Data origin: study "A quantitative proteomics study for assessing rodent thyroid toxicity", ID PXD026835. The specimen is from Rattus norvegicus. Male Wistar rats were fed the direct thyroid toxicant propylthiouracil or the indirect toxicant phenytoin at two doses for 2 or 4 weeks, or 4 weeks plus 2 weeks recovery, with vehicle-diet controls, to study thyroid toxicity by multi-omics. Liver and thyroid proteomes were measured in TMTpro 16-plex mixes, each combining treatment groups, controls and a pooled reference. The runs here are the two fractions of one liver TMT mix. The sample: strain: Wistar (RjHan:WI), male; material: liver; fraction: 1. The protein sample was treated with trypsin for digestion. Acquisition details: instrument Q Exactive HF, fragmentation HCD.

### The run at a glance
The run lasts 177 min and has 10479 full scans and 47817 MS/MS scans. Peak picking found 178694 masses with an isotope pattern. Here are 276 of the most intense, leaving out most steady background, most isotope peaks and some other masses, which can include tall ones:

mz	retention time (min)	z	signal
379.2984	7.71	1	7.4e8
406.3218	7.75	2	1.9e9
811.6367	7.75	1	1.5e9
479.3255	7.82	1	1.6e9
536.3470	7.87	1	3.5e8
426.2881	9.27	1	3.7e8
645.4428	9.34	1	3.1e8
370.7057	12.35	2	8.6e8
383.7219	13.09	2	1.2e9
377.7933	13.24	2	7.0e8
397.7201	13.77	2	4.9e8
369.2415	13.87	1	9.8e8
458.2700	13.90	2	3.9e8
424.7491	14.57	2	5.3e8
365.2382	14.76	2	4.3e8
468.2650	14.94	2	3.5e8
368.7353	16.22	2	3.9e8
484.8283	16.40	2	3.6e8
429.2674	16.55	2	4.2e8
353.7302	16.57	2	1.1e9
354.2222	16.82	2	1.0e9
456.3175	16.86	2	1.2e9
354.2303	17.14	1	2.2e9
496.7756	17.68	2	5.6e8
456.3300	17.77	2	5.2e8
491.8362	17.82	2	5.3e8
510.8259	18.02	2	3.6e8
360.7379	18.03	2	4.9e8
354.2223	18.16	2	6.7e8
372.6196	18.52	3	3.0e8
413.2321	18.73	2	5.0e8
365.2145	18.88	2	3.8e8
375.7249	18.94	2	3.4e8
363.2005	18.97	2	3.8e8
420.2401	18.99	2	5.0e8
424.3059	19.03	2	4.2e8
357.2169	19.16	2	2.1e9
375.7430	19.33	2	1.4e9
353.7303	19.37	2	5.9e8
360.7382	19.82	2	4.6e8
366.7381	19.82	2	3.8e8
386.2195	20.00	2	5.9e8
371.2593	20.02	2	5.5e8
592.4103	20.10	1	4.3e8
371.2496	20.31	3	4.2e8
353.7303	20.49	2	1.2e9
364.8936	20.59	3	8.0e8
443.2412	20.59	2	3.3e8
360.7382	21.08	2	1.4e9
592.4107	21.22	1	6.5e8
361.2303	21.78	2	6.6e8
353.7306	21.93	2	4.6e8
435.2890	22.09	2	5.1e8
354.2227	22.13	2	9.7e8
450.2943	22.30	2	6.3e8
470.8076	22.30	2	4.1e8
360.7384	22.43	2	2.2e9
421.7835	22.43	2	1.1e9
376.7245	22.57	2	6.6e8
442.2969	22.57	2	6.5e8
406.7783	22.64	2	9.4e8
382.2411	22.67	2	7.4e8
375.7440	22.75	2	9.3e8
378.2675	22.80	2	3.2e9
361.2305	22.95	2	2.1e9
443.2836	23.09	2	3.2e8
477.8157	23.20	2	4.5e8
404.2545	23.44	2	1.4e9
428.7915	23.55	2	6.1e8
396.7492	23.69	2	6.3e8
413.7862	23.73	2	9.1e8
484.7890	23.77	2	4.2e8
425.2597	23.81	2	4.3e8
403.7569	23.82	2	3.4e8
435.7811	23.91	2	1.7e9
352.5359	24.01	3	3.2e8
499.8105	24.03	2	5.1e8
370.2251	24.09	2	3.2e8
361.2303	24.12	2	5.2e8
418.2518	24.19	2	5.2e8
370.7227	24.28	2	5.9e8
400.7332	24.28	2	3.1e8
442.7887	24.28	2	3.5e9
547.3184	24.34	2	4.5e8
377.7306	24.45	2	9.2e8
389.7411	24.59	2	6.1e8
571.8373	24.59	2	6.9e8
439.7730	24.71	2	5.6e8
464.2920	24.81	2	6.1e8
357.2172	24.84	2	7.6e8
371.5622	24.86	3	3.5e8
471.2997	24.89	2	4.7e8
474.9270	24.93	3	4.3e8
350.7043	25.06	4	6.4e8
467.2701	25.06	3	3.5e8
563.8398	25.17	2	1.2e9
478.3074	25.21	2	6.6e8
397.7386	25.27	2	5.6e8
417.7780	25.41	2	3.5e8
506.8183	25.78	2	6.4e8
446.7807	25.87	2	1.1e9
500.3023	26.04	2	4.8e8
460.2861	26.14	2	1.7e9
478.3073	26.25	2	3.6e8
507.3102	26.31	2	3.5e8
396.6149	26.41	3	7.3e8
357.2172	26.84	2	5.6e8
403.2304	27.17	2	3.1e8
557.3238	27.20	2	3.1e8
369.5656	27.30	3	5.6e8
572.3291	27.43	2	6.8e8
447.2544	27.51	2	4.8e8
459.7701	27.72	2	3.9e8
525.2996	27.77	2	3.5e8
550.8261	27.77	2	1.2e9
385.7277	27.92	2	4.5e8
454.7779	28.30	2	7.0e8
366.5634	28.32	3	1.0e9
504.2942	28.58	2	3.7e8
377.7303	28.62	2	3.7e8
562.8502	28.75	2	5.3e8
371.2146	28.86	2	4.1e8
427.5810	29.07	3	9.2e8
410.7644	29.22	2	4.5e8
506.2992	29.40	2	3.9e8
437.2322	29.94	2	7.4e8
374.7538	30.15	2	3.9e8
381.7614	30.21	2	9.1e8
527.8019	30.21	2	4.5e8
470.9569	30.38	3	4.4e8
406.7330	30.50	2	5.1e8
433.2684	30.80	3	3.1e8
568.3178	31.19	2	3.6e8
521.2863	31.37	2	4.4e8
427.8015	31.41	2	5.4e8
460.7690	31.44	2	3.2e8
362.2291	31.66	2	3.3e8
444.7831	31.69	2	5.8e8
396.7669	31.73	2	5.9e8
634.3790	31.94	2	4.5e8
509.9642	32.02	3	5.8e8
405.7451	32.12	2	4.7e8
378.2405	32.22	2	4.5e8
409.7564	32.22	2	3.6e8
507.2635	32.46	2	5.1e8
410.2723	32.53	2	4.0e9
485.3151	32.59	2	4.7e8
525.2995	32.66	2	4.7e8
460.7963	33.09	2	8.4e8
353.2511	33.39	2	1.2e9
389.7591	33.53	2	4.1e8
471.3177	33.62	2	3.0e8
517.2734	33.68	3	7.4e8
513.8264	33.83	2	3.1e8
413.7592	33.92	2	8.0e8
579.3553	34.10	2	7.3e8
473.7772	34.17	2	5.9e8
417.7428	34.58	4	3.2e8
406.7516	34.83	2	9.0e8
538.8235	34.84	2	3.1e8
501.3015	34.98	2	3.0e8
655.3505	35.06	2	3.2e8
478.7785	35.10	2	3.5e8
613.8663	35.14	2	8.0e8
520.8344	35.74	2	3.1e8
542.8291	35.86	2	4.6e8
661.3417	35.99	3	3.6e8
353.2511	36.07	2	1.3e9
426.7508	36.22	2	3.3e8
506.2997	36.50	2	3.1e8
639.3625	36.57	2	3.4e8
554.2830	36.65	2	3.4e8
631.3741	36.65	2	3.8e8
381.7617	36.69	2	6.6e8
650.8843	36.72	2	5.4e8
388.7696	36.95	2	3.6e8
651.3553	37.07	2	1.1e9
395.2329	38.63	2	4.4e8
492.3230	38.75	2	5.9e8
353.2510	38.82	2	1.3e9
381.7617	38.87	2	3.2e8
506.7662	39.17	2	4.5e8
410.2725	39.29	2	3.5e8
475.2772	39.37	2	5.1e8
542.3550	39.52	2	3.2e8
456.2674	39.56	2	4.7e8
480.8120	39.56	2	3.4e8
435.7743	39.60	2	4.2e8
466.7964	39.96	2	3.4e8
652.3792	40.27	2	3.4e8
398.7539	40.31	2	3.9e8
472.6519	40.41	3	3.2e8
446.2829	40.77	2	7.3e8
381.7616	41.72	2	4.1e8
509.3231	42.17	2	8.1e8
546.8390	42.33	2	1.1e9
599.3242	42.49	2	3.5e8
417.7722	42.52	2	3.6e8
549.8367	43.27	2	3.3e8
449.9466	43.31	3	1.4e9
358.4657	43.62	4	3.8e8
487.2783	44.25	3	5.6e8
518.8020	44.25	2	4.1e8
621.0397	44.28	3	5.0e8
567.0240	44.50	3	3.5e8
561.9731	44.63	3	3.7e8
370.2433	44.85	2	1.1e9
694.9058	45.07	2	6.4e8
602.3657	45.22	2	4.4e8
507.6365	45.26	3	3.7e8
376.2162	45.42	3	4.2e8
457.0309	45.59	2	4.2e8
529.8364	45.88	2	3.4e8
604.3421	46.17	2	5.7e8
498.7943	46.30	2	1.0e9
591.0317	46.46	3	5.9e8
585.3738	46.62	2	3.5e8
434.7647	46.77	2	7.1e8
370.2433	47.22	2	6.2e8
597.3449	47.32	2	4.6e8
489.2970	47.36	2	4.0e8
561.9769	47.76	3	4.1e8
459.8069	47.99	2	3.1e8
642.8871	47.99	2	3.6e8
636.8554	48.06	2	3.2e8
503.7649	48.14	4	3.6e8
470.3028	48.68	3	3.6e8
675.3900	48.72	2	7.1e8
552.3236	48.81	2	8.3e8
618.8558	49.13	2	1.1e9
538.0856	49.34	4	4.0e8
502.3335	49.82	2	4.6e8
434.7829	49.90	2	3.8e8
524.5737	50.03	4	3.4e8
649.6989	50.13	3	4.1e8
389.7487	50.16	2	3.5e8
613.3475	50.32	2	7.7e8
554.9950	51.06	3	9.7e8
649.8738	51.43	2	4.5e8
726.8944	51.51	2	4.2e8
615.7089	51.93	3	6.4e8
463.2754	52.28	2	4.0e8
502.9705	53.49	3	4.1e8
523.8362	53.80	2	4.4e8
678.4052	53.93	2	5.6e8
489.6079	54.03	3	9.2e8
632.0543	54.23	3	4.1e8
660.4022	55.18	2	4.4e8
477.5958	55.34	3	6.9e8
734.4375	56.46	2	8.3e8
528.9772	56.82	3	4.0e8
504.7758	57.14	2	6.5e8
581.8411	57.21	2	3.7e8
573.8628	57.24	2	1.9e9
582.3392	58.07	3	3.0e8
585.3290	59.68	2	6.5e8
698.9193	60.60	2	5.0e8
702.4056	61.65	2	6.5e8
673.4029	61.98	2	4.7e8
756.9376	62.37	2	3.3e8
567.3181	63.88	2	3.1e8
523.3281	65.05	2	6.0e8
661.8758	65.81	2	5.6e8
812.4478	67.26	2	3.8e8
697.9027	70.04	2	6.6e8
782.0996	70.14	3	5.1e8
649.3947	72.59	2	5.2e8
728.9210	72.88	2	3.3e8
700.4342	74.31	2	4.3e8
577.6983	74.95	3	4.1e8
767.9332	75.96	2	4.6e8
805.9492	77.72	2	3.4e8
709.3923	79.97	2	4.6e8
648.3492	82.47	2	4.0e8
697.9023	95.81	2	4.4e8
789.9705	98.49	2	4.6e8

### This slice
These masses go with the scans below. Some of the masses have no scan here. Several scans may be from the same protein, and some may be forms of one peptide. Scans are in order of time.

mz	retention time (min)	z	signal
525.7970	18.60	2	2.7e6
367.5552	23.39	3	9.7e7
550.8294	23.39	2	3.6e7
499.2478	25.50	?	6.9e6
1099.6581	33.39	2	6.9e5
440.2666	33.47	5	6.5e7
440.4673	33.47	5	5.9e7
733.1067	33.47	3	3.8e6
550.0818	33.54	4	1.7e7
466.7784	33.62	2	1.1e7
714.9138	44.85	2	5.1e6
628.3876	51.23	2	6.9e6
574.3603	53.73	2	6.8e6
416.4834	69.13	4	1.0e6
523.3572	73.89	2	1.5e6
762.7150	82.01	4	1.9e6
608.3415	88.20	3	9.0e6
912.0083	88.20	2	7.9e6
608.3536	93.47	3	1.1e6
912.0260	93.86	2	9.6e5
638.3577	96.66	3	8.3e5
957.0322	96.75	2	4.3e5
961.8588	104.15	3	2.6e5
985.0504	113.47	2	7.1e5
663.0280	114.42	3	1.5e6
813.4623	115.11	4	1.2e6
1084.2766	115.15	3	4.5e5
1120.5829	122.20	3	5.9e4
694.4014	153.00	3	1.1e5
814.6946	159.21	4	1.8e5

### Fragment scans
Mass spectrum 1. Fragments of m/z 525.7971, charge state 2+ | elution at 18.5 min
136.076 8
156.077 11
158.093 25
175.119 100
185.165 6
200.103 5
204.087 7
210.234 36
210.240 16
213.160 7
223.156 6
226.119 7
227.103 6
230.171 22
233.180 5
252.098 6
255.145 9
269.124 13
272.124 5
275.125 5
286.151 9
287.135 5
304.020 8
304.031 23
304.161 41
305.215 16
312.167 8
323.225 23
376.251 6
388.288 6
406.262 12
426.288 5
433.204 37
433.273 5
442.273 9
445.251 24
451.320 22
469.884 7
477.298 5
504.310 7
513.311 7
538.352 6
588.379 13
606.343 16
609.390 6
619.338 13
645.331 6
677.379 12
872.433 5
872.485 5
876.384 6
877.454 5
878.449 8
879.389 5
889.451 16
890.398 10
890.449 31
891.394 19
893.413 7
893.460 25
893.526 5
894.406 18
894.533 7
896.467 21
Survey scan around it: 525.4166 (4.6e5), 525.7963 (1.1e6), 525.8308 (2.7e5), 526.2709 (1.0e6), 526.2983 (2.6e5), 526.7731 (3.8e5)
Assignments: 158.093 y1-NH3, 175.119 y1, 200.103 internal AAG, 272.124 internal AEA, 286.151 y3-NH3, 305.215 intact tag, 406.262 b1, 445.251 y5, 477.298 b2, 606.343 b3, 645.331 y7, 677.379 b4
Peptide matches: {"(tmtpro)-TAEAAAGR": 0.95}

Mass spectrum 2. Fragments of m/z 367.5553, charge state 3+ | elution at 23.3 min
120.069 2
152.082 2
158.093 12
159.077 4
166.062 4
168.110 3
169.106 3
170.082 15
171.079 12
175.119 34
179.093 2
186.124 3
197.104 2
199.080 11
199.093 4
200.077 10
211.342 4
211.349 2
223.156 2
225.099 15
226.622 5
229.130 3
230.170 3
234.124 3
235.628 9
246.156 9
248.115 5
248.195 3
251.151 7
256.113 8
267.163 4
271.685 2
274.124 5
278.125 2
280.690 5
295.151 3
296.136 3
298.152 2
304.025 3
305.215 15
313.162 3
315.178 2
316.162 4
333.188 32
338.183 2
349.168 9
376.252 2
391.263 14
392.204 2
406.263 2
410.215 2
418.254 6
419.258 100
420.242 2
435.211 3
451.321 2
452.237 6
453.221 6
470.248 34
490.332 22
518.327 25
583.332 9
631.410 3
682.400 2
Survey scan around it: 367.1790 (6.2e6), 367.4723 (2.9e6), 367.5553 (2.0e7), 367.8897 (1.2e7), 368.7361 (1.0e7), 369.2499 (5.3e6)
Assignments: 158.093 y1-NH3, 159.077 internal SA, 175.119 y1, 197.104 internal HS-CO, 223.156 internal LH-CO, 225.099 internal HS, 226.622 y4-H2O²⁺, 229.130 y2-NH3, 235.628 y4²⁺, 246.156 y2, 251.151 internal LH, 278.125 internal HSA-H2O, 296.136 internal HSA, 305.215 intact tag, 315.178 y3-H2O, 316.162 y3-NH3, 333.188 y3, 338.183 internal LHS, 391.263 a1, 419.258 b1, 452.237 y4-H2O, 453.221 y4-NH3, 470.248 y4, 490.332 a2, 518.327 b2, 583.332 y5, 631.410 b3, 682.400 y6
Peptide matches: {"(tmtpro)-NVLHSAR": 0.99}

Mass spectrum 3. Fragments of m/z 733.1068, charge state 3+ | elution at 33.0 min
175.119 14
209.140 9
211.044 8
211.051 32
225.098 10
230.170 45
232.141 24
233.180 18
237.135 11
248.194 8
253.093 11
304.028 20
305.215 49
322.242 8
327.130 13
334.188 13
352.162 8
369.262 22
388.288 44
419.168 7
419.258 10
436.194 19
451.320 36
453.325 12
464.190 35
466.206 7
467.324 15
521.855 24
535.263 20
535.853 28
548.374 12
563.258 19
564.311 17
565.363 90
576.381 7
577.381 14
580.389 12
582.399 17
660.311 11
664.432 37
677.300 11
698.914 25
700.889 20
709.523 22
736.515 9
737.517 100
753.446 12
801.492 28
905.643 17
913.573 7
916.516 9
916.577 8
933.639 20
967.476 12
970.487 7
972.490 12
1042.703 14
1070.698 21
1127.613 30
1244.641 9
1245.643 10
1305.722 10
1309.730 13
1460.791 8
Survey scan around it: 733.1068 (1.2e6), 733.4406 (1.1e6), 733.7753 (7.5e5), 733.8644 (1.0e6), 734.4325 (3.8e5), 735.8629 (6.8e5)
Assignments: 209.140 internal VH-CO, 225.098 internal DH-CO, 237.135 internal VH, 253.093 internal DH, 305.215 intact tag, 327.130 internal PND, 334.188 internal PVH, 352.162 internal DHV, 369.262 b1²⁺, 451.320 y1, 464.190 internal HPND, 466.206 internal NDHV, 467.324 b3²⁺, 535.853 b4²⁺, 563.258 internal PNDHV, 564.311 y7²⁺, 565.363 y2, 660.311 internal PVHPND, 664.432 y3, 677.300 internal PNDHVN, 698.914 b7²⁺, 709.523 a1, 737.517 b1, 801.492 y4, 905.643 a3, 916.516 y5, 933.639 b3, 1042.703 a4, 1070.698 b4, 1127.613 y7, 1460.791 y10
Peptide matches: {"(tmtpro)-K(tmtpro)PVHPNDHVNK(tmtpro)": 0.99}

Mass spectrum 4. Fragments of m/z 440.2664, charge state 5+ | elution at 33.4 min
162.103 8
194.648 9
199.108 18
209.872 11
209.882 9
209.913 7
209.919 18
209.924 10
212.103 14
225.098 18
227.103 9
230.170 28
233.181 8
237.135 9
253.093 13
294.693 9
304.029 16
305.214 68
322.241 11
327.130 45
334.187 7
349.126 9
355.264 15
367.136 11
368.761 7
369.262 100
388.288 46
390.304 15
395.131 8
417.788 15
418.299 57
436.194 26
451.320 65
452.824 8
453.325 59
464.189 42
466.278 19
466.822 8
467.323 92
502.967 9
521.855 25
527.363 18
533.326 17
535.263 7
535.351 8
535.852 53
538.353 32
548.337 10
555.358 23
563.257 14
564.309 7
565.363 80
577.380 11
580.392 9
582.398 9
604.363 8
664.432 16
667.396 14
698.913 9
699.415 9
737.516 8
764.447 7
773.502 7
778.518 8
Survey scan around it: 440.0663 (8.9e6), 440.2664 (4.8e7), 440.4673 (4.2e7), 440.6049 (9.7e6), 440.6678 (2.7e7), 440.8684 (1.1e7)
The same neutral mass as scan 3, at another charge and at about the same time. Recurring here: that scan's b1²⁺, b3²⁺, b4²⁺, b7²⁺, y1, y2, y3 and y7²⁺.
Assignments: 305.214 intact tag, 327.130 internal PND, 334.187 internal PVH, 367.136 internal NDH, 369.262 b1²⁺, 417.788 b2²⁺, 451.320 y1, 464.189 internal HPND, 466.278 b7³⁺, 467.323 b3²⁺, 535.852 b4²⁺, 548.337 y2-NH3, 563.257 internal PNDHV, 564.309 y7²⁺, 565.363 y2, 664.432 y3, 698.913 b7²⁺, 699.415 b7²⁺ isotope, 737.516 b1
Peptide matches: {"(tmtpro)-K(tmtpro)PVHPNDHVNK(tmtpro)": 0.99}

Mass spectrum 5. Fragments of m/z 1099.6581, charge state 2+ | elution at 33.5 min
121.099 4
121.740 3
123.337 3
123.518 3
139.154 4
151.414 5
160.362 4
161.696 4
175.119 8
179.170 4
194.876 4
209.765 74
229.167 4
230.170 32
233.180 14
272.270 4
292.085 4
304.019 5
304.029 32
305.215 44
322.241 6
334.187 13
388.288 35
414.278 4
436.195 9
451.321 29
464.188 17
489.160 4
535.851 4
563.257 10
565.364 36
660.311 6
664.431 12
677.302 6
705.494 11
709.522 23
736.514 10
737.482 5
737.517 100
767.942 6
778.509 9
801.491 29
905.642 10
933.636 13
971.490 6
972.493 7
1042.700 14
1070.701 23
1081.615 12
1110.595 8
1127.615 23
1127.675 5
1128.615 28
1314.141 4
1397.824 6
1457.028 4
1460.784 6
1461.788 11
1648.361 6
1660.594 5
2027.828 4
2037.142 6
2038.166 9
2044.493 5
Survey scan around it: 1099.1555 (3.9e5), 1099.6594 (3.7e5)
Assignments: 305.215 intact tag, 334.187 internal PVH, 451.321 y1, 464.188 internal HPND, 563.257 internal PNDHV, 565.364 y2, 660.311 internal PVHPND, 664.431 y3, 677.302 internal PNDHVN, 709.522 a1, 737.517 b1, 801.491 y4, 905.642 a3, 933.636 b3, 1042.700 a4, 1070.701 b4, 1110.595 y7-NH3, 1127.615 y7, 1128.615 y7 isotope, 1460.784 y10, 1461.788 y10 isotope
Peptide matches: {"(tmtpro)-K(tmtpro)PVHPNDHVNK(tmtpro) isolated at M+1": 0.99}

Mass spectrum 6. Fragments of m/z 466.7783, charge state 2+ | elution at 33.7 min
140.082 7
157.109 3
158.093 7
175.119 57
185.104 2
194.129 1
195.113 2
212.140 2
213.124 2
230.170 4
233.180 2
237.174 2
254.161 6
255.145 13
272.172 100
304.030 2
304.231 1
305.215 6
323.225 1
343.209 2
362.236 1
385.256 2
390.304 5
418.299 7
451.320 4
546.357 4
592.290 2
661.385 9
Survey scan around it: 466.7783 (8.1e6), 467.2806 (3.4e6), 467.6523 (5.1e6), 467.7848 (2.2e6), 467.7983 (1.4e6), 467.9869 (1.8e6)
Assignments: none
Peptide matches: no peptide assigned

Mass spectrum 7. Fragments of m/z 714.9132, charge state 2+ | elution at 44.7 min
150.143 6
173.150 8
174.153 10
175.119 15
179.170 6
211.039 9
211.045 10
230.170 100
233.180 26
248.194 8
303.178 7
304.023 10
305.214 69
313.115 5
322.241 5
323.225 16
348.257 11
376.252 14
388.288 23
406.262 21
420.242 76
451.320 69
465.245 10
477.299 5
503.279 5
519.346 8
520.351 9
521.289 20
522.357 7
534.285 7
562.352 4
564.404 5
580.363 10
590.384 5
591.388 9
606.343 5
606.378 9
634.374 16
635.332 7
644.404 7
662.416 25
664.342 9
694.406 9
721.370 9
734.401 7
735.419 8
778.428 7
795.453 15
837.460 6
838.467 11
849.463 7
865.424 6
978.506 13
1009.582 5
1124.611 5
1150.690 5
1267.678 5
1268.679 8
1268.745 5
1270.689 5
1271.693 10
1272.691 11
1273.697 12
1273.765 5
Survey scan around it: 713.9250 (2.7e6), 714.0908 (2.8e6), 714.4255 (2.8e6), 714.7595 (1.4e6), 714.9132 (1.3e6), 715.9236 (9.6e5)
Assignments: 305.214 intact tag, 420.242 b1, 451.320 y1, 503.279 b2-H2O, 521.289 b2, 562.352 y2-H2O, 580.363 y2, 606.378 a3, 634.374 b3, 694.406 y3, 735.419 b4, 778.428 y4-NH3, 795.453 y4, 849.463 b5, 978.506 b6, 1009.582 y6
Peptide matches: {"(tmtpro)-DTLTNEK(tmtpro)": 0.99}

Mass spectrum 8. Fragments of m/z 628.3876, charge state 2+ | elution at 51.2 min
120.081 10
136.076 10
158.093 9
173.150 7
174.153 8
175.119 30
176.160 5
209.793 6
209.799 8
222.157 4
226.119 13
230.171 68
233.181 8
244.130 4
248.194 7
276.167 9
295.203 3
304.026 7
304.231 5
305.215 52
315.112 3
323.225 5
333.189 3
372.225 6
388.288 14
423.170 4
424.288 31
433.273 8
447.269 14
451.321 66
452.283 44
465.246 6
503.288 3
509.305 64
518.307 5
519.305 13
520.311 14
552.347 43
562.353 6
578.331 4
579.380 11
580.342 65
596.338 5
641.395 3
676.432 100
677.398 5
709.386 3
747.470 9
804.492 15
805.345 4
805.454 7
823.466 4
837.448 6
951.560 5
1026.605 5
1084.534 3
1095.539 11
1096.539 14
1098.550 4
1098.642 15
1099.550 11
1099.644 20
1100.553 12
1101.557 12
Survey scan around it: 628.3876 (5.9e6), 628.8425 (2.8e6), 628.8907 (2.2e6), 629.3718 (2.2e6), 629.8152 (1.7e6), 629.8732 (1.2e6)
Assignments: 120.081 immonium F, 226.119 internal AGP, 305.215 intact tag, 424.288 a1, 451.321 y1, 452.283 b1, 552.347 a3, 562.353 y3-NH3, 579.380 y3, 580.342 b3, 676.432 y4, 677.398 b4, 804.492 y6, 805.454 b6
Peptide matches: {"(tmtpro)-FAGPAGK(tmtpro)": 0.50, "(tmtpro)-AFGPAGK(tmtpro)": 0.10}
These differ by one swap of neighbours.

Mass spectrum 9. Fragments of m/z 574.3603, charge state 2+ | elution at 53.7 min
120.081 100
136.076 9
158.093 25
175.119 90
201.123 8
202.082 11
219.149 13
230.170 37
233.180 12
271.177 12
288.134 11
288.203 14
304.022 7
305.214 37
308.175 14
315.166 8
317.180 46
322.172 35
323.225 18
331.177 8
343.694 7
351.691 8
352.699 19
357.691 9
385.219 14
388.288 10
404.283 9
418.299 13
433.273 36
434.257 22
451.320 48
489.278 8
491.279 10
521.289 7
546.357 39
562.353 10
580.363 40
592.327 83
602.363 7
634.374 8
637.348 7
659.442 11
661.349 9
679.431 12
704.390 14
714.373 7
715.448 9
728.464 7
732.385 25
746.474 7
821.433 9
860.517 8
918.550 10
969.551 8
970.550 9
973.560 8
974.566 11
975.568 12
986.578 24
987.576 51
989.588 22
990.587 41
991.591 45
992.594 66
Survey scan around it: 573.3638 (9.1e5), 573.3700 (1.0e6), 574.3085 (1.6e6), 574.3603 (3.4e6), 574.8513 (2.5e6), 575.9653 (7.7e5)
Assignments: 158.093 y1-NH3, 175.119 y1, 271.177 y2-NH3, 288.203 y2, 305.214 intact tag, 315.166 internal ISN, 385.219 y3-NH3, 433.273 b1, 489.278 y4, 546.357 b2, 602.363 y5, 659.442 b3, 715.448 y6, 728.464 b4-H2O, 746.474 b4, 860.517 b5
Peptide matches: {"(tmtpro)-QLISNIR": 0.98}

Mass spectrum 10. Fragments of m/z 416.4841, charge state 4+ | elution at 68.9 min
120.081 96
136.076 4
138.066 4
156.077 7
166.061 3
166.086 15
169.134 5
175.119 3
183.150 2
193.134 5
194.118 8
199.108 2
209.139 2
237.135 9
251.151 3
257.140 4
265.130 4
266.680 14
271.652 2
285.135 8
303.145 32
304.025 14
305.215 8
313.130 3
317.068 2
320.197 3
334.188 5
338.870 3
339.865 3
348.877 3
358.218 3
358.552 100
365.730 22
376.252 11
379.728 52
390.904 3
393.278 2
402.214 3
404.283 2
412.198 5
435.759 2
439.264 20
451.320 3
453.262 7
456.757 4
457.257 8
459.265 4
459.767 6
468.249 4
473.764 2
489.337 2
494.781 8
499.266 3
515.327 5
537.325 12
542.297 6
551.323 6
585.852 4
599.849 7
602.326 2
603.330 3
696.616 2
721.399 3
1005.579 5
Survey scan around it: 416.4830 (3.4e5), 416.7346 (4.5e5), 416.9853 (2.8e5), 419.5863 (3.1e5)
Assignments: none
Peptide matches: none found

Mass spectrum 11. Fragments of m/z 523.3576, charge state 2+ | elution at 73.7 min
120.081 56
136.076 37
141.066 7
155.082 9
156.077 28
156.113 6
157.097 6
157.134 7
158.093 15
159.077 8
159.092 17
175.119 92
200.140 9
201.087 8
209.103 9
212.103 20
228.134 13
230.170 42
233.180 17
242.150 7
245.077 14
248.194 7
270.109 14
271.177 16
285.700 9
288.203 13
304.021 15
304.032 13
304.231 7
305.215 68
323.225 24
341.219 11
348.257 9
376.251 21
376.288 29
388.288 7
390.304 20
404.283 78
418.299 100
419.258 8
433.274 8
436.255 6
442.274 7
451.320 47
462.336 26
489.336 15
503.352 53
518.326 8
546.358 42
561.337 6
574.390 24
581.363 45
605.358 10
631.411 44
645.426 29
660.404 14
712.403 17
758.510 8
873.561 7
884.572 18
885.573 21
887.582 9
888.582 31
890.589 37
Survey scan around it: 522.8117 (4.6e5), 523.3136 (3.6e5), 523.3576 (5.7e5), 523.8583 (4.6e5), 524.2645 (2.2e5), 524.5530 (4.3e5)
Assignments: 158.093 y1-NH3, 175.119 y1, 271.177 y2-NH3, 288.203 y2, 305.215 intact tag, 348.257 a1, 376.251 b1, 489.336 b2, 546.358 b3, 758.510 b5
Peptide matches: {"(tmtpro)-ALGLVIR": 0.45, "(tmtpro)-VVAALLR": 0.15}
Another sequence also explains some of the peaks.

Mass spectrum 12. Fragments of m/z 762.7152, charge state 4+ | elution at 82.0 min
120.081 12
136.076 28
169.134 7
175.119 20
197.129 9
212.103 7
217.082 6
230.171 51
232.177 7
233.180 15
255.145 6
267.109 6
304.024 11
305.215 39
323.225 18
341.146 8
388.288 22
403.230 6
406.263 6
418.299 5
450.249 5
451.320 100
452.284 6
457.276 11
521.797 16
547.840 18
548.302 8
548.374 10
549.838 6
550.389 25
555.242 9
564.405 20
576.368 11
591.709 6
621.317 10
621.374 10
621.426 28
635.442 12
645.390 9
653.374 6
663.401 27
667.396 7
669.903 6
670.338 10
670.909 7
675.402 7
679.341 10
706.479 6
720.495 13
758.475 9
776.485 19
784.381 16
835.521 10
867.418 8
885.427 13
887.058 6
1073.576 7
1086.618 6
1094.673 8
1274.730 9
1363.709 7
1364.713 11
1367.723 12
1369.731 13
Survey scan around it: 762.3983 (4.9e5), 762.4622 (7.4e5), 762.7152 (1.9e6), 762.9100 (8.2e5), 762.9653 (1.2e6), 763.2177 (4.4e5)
Assignments: 120.081 immonium F, 305.215 intact tag, 341.146 internal PEN, 451.320 y1, 547.840 b4²⁺, 550.389 y2, 555.242 internal PENVD, 591.709 b7³⁺, 621.374 b5²⁺, 621.426 y3, 670.909 b6²⁺, 720.495 y4, 758.475 internal VK(tmtpro)PE, 835.521 y5, 887.058 b7²⁺, 1094.673 b4, 1274.730 y9
Peptide matches: {"(tmtpro)-K(tmtpro)LEDFVK(tmtpro)PENVDVAVK(tmtpro) isolated at M+1": 0.99}

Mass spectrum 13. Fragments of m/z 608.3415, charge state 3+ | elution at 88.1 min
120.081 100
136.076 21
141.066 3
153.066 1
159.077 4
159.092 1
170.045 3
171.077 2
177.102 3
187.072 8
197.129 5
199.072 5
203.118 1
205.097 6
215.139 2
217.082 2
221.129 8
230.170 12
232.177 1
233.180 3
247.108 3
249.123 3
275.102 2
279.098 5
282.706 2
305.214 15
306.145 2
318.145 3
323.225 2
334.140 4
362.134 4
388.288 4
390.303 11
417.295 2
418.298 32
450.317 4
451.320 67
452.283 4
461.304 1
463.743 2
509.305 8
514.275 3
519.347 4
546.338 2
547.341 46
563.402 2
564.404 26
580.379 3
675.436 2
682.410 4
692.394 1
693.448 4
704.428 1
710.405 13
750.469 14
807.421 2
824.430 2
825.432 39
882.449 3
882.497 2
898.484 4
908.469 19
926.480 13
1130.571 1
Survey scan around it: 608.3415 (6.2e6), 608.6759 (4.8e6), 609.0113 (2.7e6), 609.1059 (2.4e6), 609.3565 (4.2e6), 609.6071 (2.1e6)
Assignments: 120.081 immonium F, 136.076 immonium Y, 159.077 internal GE-CO, 177.102 internal FG-CO, 187.072 internal GE, 199.072 internal DT-H2O, 205.097 internal FG, 217.082 internal DT, 221.129 internal TF-CO, 249.123 internal TF, 279.098 internal YD, 282.706 y2²⁺, 305.214 intact tag, 306.145 internal TFG, 334.140 internal FGE, 390.303 a1, 418.298 b1, 451.320 y1, 519.347 a2, 547.341 b2, 564.404 y2, 675.436 y3-H2O, 682.410 a3, 692.394 b3-H2O, 693.448 y3, 710.405 b3, 750.469 y4, 807.421 b4-H2O, 825.432 b4, 898.484 a5, 908.469 b5-H2O, 926.480 b5, 1130.571 b7
Peptide matches: {"(tmtpro)-IEYDTFGELK(tmtpro)": 0.99}

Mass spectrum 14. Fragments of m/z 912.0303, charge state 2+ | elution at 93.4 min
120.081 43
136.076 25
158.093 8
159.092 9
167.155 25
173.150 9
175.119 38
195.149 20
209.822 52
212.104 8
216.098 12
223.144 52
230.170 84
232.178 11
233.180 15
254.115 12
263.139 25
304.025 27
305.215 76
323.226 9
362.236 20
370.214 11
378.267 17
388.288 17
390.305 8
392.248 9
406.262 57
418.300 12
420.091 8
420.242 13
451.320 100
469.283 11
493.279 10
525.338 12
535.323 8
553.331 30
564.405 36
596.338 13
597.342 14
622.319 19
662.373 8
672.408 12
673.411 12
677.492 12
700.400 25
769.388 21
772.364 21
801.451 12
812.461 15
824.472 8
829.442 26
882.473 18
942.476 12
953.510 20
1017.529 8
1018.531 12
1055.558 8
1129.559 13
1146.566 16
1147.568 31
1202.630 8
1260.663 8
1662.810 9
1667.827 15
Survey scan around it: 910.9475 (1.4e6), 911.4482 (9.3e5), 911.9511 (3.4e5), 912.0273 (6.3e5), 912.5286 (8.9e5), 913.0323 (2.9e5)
Assignments: 120.081 immonium F, 305.215 intact tag, 378.267 a1, 406.262 b1, 451.320 y1, 525.338 a2, 535.323 b2-H2O, 553.331 b2, 564.405 y2, 672.408 a3, 677.492 y3, 700.400 b3, 801.451 a4, 829.442 b4, 1017.529 b6, 1146.566 b7
Peptide matches: {"(tmtpro)-TFFETSEILK(tmtpro)": 0.99}

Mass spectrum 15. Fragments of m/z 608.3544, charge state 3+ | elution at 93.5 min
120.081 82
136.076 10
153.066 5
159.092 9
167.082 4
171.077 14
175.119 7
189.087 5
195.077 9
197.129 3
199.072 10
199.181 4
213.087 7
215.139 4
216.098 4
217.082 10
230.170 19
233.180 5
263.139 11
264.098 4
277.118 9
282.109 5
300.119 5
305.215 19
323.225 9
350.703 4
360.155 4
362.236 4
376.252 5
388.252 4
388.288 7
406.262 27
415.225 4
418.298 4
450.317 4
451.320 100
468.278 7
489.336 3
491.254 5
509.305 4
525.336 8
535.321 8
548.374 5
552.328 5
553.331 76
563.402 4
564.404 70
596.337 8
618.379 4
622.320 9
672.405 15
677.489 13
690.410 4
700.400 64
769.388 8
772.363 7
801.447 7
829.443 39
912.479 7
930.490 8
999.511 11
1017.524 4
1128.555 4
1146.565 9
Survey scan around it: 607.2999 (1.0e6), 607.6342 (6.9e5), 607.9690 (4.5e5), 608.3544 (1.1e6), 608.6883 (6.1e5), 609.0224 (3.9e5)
The same neutral mass as scan 14, at another charge and at about the same time. Shared peaks include scan 14's b2, b3, b4, b6, b7, y1, y2 and y3.
Assignments: 120.081 immonium F, 171.077 internal TS-H2O, 189.087 internal TS, 199.072 internal SE-H2O, 217.082 internal SE, 277.118 internal FE, 305.215 intact tag, 406.262 b1, 451.320 y1, 525.336 a2, 535.321 b2-H2O, 553.331 b2, 564.404 y2, 672.405 a3, 677.489 y3, 700.400 b3, 801.447 a4, 829.443 b4, 912.479 b5-H2O, 930.490 b5, 999.511 b6-H2O, 1017.524 b6, 1128.555 b7-H2O, 1146.565 b7
Peptide matches: {"(tmtpro)-TFFETSEILK(tmtpro)": 0.99}

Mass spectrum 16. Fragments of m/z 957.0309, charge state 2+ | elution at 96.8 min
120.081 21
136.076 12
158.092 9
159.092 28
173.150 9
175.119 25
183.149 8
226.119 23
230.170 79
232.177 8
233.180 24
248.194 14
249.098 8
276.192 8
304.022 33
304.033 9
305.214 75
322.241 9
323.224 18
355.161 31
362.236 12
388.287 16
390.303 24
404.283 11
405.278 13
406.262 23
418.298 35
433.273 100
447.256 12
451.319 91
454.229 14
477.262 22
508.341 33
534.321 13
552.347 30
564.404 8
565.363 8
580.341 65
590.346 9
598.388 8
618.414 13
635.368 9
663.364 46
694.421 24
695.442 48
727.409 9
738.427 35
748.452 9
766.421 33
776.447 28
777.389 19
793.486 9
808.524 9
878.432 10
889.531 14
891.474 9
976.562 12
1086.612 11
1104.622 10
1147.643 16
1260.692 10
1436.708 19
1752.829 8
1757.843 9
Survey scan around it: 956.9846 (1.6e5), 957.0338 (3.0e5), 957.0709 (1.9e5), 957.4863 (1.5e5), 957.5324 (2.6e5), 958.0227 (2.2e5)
Assignments: 120.081 immonium F, 159.092 immonium W, 305.214 intact tag, 355.161 internal PQE, 405.278 a1, 433.273 b1, 451.319 y1, 454.229 internal PQEV, 508.341 y2, 552.347 a2, 580.341 b2, 694.421 y3, 738.427 a3, 766.421 b3, 793.486 y4, 1147.643 y7
Peptide matches: {"(tmtpro)-QFWPQEVWGK(tmtpro)": 0.99}

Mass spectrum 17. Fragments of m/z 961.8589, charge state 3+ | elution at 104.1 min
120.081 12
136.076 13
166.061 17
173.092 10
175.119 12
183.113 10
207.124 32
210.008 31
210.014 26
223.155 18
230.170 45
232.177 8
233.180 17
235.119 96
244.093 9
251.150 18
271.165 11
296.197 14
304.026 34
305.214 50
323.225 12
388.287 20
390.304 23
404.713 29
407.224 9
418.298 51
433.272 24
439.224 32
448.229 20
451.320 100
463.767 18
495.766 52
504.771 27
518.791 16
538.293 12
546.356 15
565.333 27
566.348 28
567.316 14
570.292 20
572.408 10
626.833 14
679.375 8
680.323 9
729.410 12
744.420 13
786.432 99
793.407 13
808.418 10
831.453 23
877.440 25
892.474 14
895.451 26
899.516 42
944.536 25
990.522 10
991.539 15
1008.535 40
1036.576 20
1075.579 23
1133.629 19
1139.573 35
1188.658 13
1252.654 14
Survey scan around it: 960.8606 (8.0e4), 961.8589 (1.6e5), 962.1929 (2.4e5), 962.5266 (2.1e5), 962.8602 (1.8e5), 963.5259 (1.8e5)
Assignments: 136.076 immonium Y, 173.092 internal TA, 207.124 internal PH-CO, 223.155 internal HI-CO, 235.119 internal PH, 244.093 internal NE, 251.150 internal HI, 305.214 intact tag, 390.304 a1, 418.298 b1, 451.320 y1, 518.791 y6²⁺, 565.333 b2, 566.348 y2, 567.316 y7²⁺, 679.375 b3, 729.410 y3, 744.420 b4-CH4SO, 786.432 y4, 808.418 b4, 831.453 b5-CH4SO, 877.440 b5-H2O, 895.451 b5, 899.516 y5, 944.536 b6-CH4SO, 990.522 b6-H2O, 1008.535 b6, 1036.576 y6, 1075.579 b7-CH4SO, 1133.629 y7, 1139.573 b7, 1188.658 b8-CH4SO, 1252.654 b8
Peptide matches: {"(tmtpro)-LM(ox)NESLMLVTALNPHIGYDK(tmtpro)": 0.99}

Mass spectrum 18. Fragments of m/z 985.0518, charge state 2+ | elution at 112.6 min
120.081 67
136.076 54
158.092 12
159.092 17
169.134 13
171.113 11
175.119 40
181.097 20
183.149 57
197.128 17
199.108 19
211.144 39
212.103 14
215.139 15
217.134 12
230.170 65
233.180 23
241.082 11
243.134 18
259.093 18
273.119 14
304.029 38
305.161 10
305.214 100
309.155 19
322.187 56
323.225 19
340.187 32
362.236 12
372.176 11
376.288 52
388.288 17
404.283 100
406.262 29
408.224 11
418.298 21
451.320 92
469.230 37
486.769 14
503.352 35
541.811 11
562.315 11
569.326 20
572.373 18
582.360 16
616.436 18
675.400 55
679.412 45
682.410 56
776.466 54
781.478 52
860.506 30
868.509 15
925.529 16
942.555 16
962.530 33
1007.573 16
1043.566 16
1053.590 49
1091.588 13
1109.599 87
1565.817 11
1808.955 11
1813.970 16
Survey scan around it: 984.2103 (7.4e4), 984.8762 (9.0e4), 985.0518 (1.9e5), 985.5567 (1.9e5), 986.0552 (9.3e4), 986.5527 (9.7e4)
Assignments: 120.081 immonium F, 158.092 y1-NH3, 175.119 y1, 305.161 y2-NH3, 305.214 intact tag, 322.187 y2, 376.288 a1, 404.283 b1, 503.352 b2, 616.436 b3, 860.506 b5, 962.530 y8, 1007.573 b6, 1091.588 y9-H2O, 1109.599 y9, 1565.817 y13
Peptide matches: {"(tmtpro)-VVLEDFPTISLEFR": 0.99}

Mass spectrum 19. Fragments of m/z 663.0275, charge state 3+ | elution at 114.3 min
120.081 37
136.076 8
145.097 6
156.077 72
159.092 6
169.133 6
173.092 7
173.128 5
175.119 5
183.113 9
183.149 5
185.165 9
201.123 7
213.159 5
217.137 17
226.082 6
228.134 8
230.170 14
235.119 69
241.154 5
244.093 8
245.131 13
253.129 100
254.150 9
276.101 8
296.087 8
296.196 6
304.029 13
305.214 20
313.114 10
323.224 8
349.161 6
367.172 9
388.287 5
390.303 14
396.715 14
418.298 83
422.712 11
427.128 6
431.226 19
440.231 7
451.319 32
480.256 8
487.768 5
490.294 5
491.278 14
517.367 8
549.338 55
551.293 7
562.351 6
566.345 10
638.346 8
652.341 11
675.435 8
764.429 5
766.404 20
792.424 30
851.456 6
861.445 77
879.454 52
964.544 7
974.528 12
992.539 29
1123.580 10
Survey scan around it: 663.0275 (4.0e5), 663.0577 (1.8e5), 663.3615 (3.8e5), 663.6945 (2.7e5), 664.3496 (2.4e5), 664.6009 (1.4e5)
Assignments: 145.097 internal TA-CO, 156.077 y1, 173.092 internal TA, 173.128 internal SL-CO, 183.113 internal SL-H2O, 185.165 internal LV-CO, 201.123 internal SL, 213.159 internal LV, 217.137 internal LM-CO, 226.082 internal NE-H2O, 228.134 internal LN, 235.119 y2-H2O, 244.093 internal NE, 245.131 internal LM, 253.129 y2, 305.214 intact tag, 349.161 y3-H2O, 367.172 y3, 390.303 a1, 418.298 b1, 480.256 y4, 549.338 b2, 551.293 y5, 652.341 y6, 764.429 a4, 792.424 b4, 851.456 a5, 861.445 b5-H2O, 879.454 b5, 964.544 a6, 974.528 b6-H2O, 992.539 b6, 1123.580 b7
Peptide matches: {"(tmtpro)-LMNESLMLVTALNPH": 0.99}

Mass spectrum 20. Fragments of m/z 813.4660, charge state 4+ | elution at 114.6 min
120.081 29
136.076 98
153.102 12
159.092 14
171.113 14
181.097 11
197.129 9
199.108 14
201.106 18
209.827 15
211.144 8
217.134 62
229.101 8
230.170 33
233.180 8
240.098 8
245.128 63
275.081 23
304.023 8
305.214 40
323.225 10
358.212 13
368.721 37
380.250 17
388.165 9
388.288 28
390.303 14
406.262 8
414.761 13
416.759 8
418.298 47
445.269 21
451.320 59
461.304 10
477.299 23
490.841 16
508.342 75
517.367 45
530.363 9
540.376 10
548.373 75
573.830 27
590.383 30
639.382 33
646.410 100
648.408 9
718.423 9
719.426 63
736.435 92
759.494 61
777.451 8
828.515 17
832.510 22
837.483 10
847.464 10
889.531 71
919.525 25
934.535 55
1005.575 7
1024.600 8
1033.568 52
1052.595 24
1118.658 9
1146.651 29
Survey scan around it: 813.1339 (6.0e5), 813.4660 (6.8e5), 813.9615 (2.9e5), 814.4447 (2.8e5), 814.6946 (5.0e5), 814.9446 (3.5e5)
Assignments: 120.081 immonium F, 136.076 immonium Y, 159.092 immonium W, 305.214 intact tag, 406.262 b1, 451.320 y1, 477.299 b2, 490.841 y3²⁺, 530.363 y2-H2O, 540.376 y4²⁺, 548.373 y2, 590.383 b3, 719.426 b4, 832.510 b5, 889.531 b6, 1024.600 a7, 1052.595 b7
Peptide matches: {"(tmtpro)-TAIELGYLTAEQFDEWVK(tmtpro)PK(tmtpro)": 0.90}

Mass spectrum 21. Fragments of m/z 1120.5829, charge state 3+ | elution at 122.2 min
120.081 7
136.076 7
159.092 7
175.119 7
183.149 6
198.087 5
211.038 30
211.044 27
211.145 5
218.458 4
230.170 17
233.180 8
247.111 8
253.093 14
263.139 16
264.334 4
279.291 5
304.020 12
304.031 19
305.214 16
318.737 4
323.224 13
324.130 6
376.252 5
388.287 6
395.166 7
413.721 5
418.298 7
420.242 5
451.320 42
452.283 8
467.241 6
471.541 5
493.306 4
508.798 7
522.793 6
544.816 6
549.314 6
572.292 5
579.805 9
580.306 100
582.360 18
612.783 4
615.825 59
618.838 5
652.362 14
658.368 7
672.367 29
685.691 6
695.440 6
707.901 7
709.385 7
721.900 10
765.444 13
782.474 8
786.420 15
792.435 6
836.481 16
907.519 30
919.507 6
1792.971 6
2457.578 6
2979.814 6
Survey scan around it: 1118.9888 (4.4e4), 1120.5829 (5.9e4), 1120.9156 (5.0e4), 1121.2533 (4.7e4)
Assignments: 120.081 immonium F, 253.093 internal HD, 305.214 intact tag, 324.130 internal AHD, 395.166 internal AAHD, 451.320 y1, 452.283 b1, 522.793 b7²⁺, 580.306 b8²⁺, 582.360 y2, 615.825 b9²⁺, 652.362 b3, 672.367 b10²⁺, 695.440 y3, 721.900 b11²⁺, 765.444 b4, 782.474 y4, 786.420 b12²⁺, 836.481 b5, 907.519 b6
Peptide matches: {"(tmtpro)-FEALAAHDALVELSGAMNTTAC(cam)SLMK(tmtpro)": 0.99}

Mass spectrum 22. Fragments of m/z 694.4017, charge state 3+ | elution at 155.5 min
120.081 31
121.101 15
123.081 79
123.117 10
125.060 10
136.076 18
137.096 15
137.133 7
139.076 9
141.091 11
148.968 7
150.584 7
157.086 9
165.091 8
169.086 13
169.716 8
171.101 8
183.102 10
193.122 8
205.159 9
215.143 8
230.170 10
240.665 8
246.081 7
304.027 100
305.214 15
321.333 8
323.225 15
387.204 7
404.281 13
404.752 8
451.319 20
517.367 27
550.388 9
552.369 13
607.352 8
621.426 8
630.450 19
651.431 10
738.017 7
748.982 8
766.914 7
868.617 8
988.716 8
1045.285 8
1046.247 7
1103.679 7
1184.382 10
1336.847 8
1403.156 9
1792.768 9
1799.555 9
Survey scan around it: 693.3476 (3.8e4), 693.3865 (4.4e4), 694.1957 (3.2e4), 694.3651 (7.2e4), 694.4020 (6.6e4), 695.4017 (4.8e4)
Assignments: none
Peptide matches: unidentified

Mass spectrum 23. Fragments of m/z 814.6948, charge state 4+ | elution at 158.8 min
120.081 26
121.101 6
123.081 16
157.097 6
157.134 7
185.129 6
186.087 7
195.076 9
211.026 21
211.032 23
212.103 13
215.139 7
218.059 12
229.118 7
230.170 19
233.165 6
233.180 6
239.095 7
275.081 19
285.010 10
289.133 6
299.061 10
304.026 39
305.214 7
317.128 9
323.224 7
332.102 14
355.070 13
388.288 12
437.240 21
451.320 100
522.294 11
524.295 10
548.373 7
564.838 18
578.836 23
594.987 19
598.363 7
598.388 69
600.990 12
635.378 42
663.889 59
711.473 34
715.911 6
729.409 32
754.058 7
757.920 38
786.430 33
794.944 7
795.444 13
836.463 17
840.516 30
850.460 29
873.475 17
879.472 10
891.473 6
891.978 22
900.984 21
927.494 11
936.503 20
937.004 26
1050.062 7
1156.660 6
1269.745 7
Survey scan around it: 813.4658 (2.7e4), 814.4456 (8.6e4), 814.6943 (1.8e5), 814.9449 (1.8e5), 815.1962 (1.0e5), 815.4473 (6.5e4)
Assignments: none
Peptide matches: unidentified

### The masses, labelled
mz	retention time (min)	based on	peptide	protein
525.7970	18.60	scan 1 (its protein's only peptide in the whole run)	(tmtpro)-TAEAAAGR	Ppp6r2 (rests on one peptide)
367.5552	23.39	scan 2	(tmtpro)-NVLHSAR	Fh
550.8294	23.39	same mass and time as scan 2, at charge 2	(tmtpro)-NVLHSAR	Fh
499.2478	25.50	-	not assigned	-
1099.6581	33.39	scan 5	(tmtpro)-K(tmtpro)PVHPNDHVNK(tmtpro) isolated at M+1	Fh
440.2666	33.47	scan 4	(tmtpro)-K(tmtpro)PVHPNDHVNK(tmtpro)	Fh
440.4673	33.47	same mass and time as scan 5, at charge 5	(tmtpro)-K(tmtpro)PVHPNDHVNK(tmtpro) isolated at M+1	Fh
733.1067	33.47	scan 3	(tmtpro)-K(tmtpro)PVHPNDHVNK(tmtpro)	Fh
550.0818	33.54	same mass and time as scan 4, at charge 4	(tmtpro)-K(tmtpro)PVHPNDHVNK(tmtpro)	Fh
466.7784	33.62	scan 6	not assigned	-
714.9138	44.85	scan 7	(tmtpro)-DTLTNEK(tmtpro)	Cacybp
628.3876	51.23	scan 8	(tmtpro)-FAGPAGK(tmtpro) (uncertain)	-
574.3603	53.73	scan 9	(tmtpro)-QLISNIR	Fdft1
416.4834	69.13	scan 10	not assigned	-
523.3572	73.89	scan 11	(tmtpro)-ALGLVIR (only a guess)	-
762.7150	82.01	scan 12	(tmtpro)-K(tmtpro)LEDFVK(tmtpro)PENVDVAVK(tmtpro) isolated at M+1	Fdft1
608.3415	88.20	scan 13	(tmtpro)-IEYDTFGELK(tmtpro)	Fh
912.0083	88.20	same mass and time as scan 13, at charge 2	(tmtpro)-IEYDTFGELK(tmtpro)	Fh
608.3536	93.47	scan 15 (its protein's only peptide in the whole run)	(tmtpro)-TFFETSEILK(tmtpro)	Ugt1a5 (rests on one peptide)
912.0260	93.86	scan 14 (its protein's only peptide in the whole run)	(tmtpro)-TFFETSEILK(tmtpro)	Ugt1a5 (rests on one peptide)
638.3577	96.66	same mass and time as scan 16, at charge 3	(tmtpro)-QFWPQEVWGK(tmtpro)	Fdft1
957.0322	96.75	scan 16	(tmtpro)-QFWPQEVWGK(tmtpro)	Fdft1
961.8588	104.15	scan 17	(tmtpro)-LM(ox)NESLMLVTALNPHIGYDK(tmtpro)	Fh
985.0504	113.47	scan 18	(tmtpro)-VVLEDFPTISLEFR	Fdft1
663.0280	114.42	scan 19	(tmtpro)-LMNESLMLVTALNPH	Fh
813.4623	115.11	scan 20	(tmtpro)-TAIELGYLTAEQFDEWVK(tmtpro)PK(tmtpro)	Fh
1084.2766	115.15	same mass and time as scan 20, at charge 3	(tmtpro)-TAIELGYLTAEQFDEWVK(tmtpro)PK(tmtpro)	Fh
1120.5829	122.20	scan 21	(tmtpro)-FEALAAHDALVELSGAMNTTAC(cam)SLMK(tmtpro)	Fh
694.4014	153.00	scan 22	not assigned	-
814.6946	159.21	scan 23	not assigned	-

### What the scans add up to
- Scans 2, 3, 4, 5, 13, 17, 19, 20 and 21: 7 peptides of Fumarate hydratase, mitochondrial (Fh, P14408). These scans cover residues 49-58, 170-180, 309-334, 412-418, 445-464 and 482-501 of its 507 residues.
- Scans 9, 12, 16 and 18: 4 peptides of Squalene synthase (Fdft1, Q02769). These scans cover residues 120-133, 229-238, 242-257 and 361-367 of its 416 residues.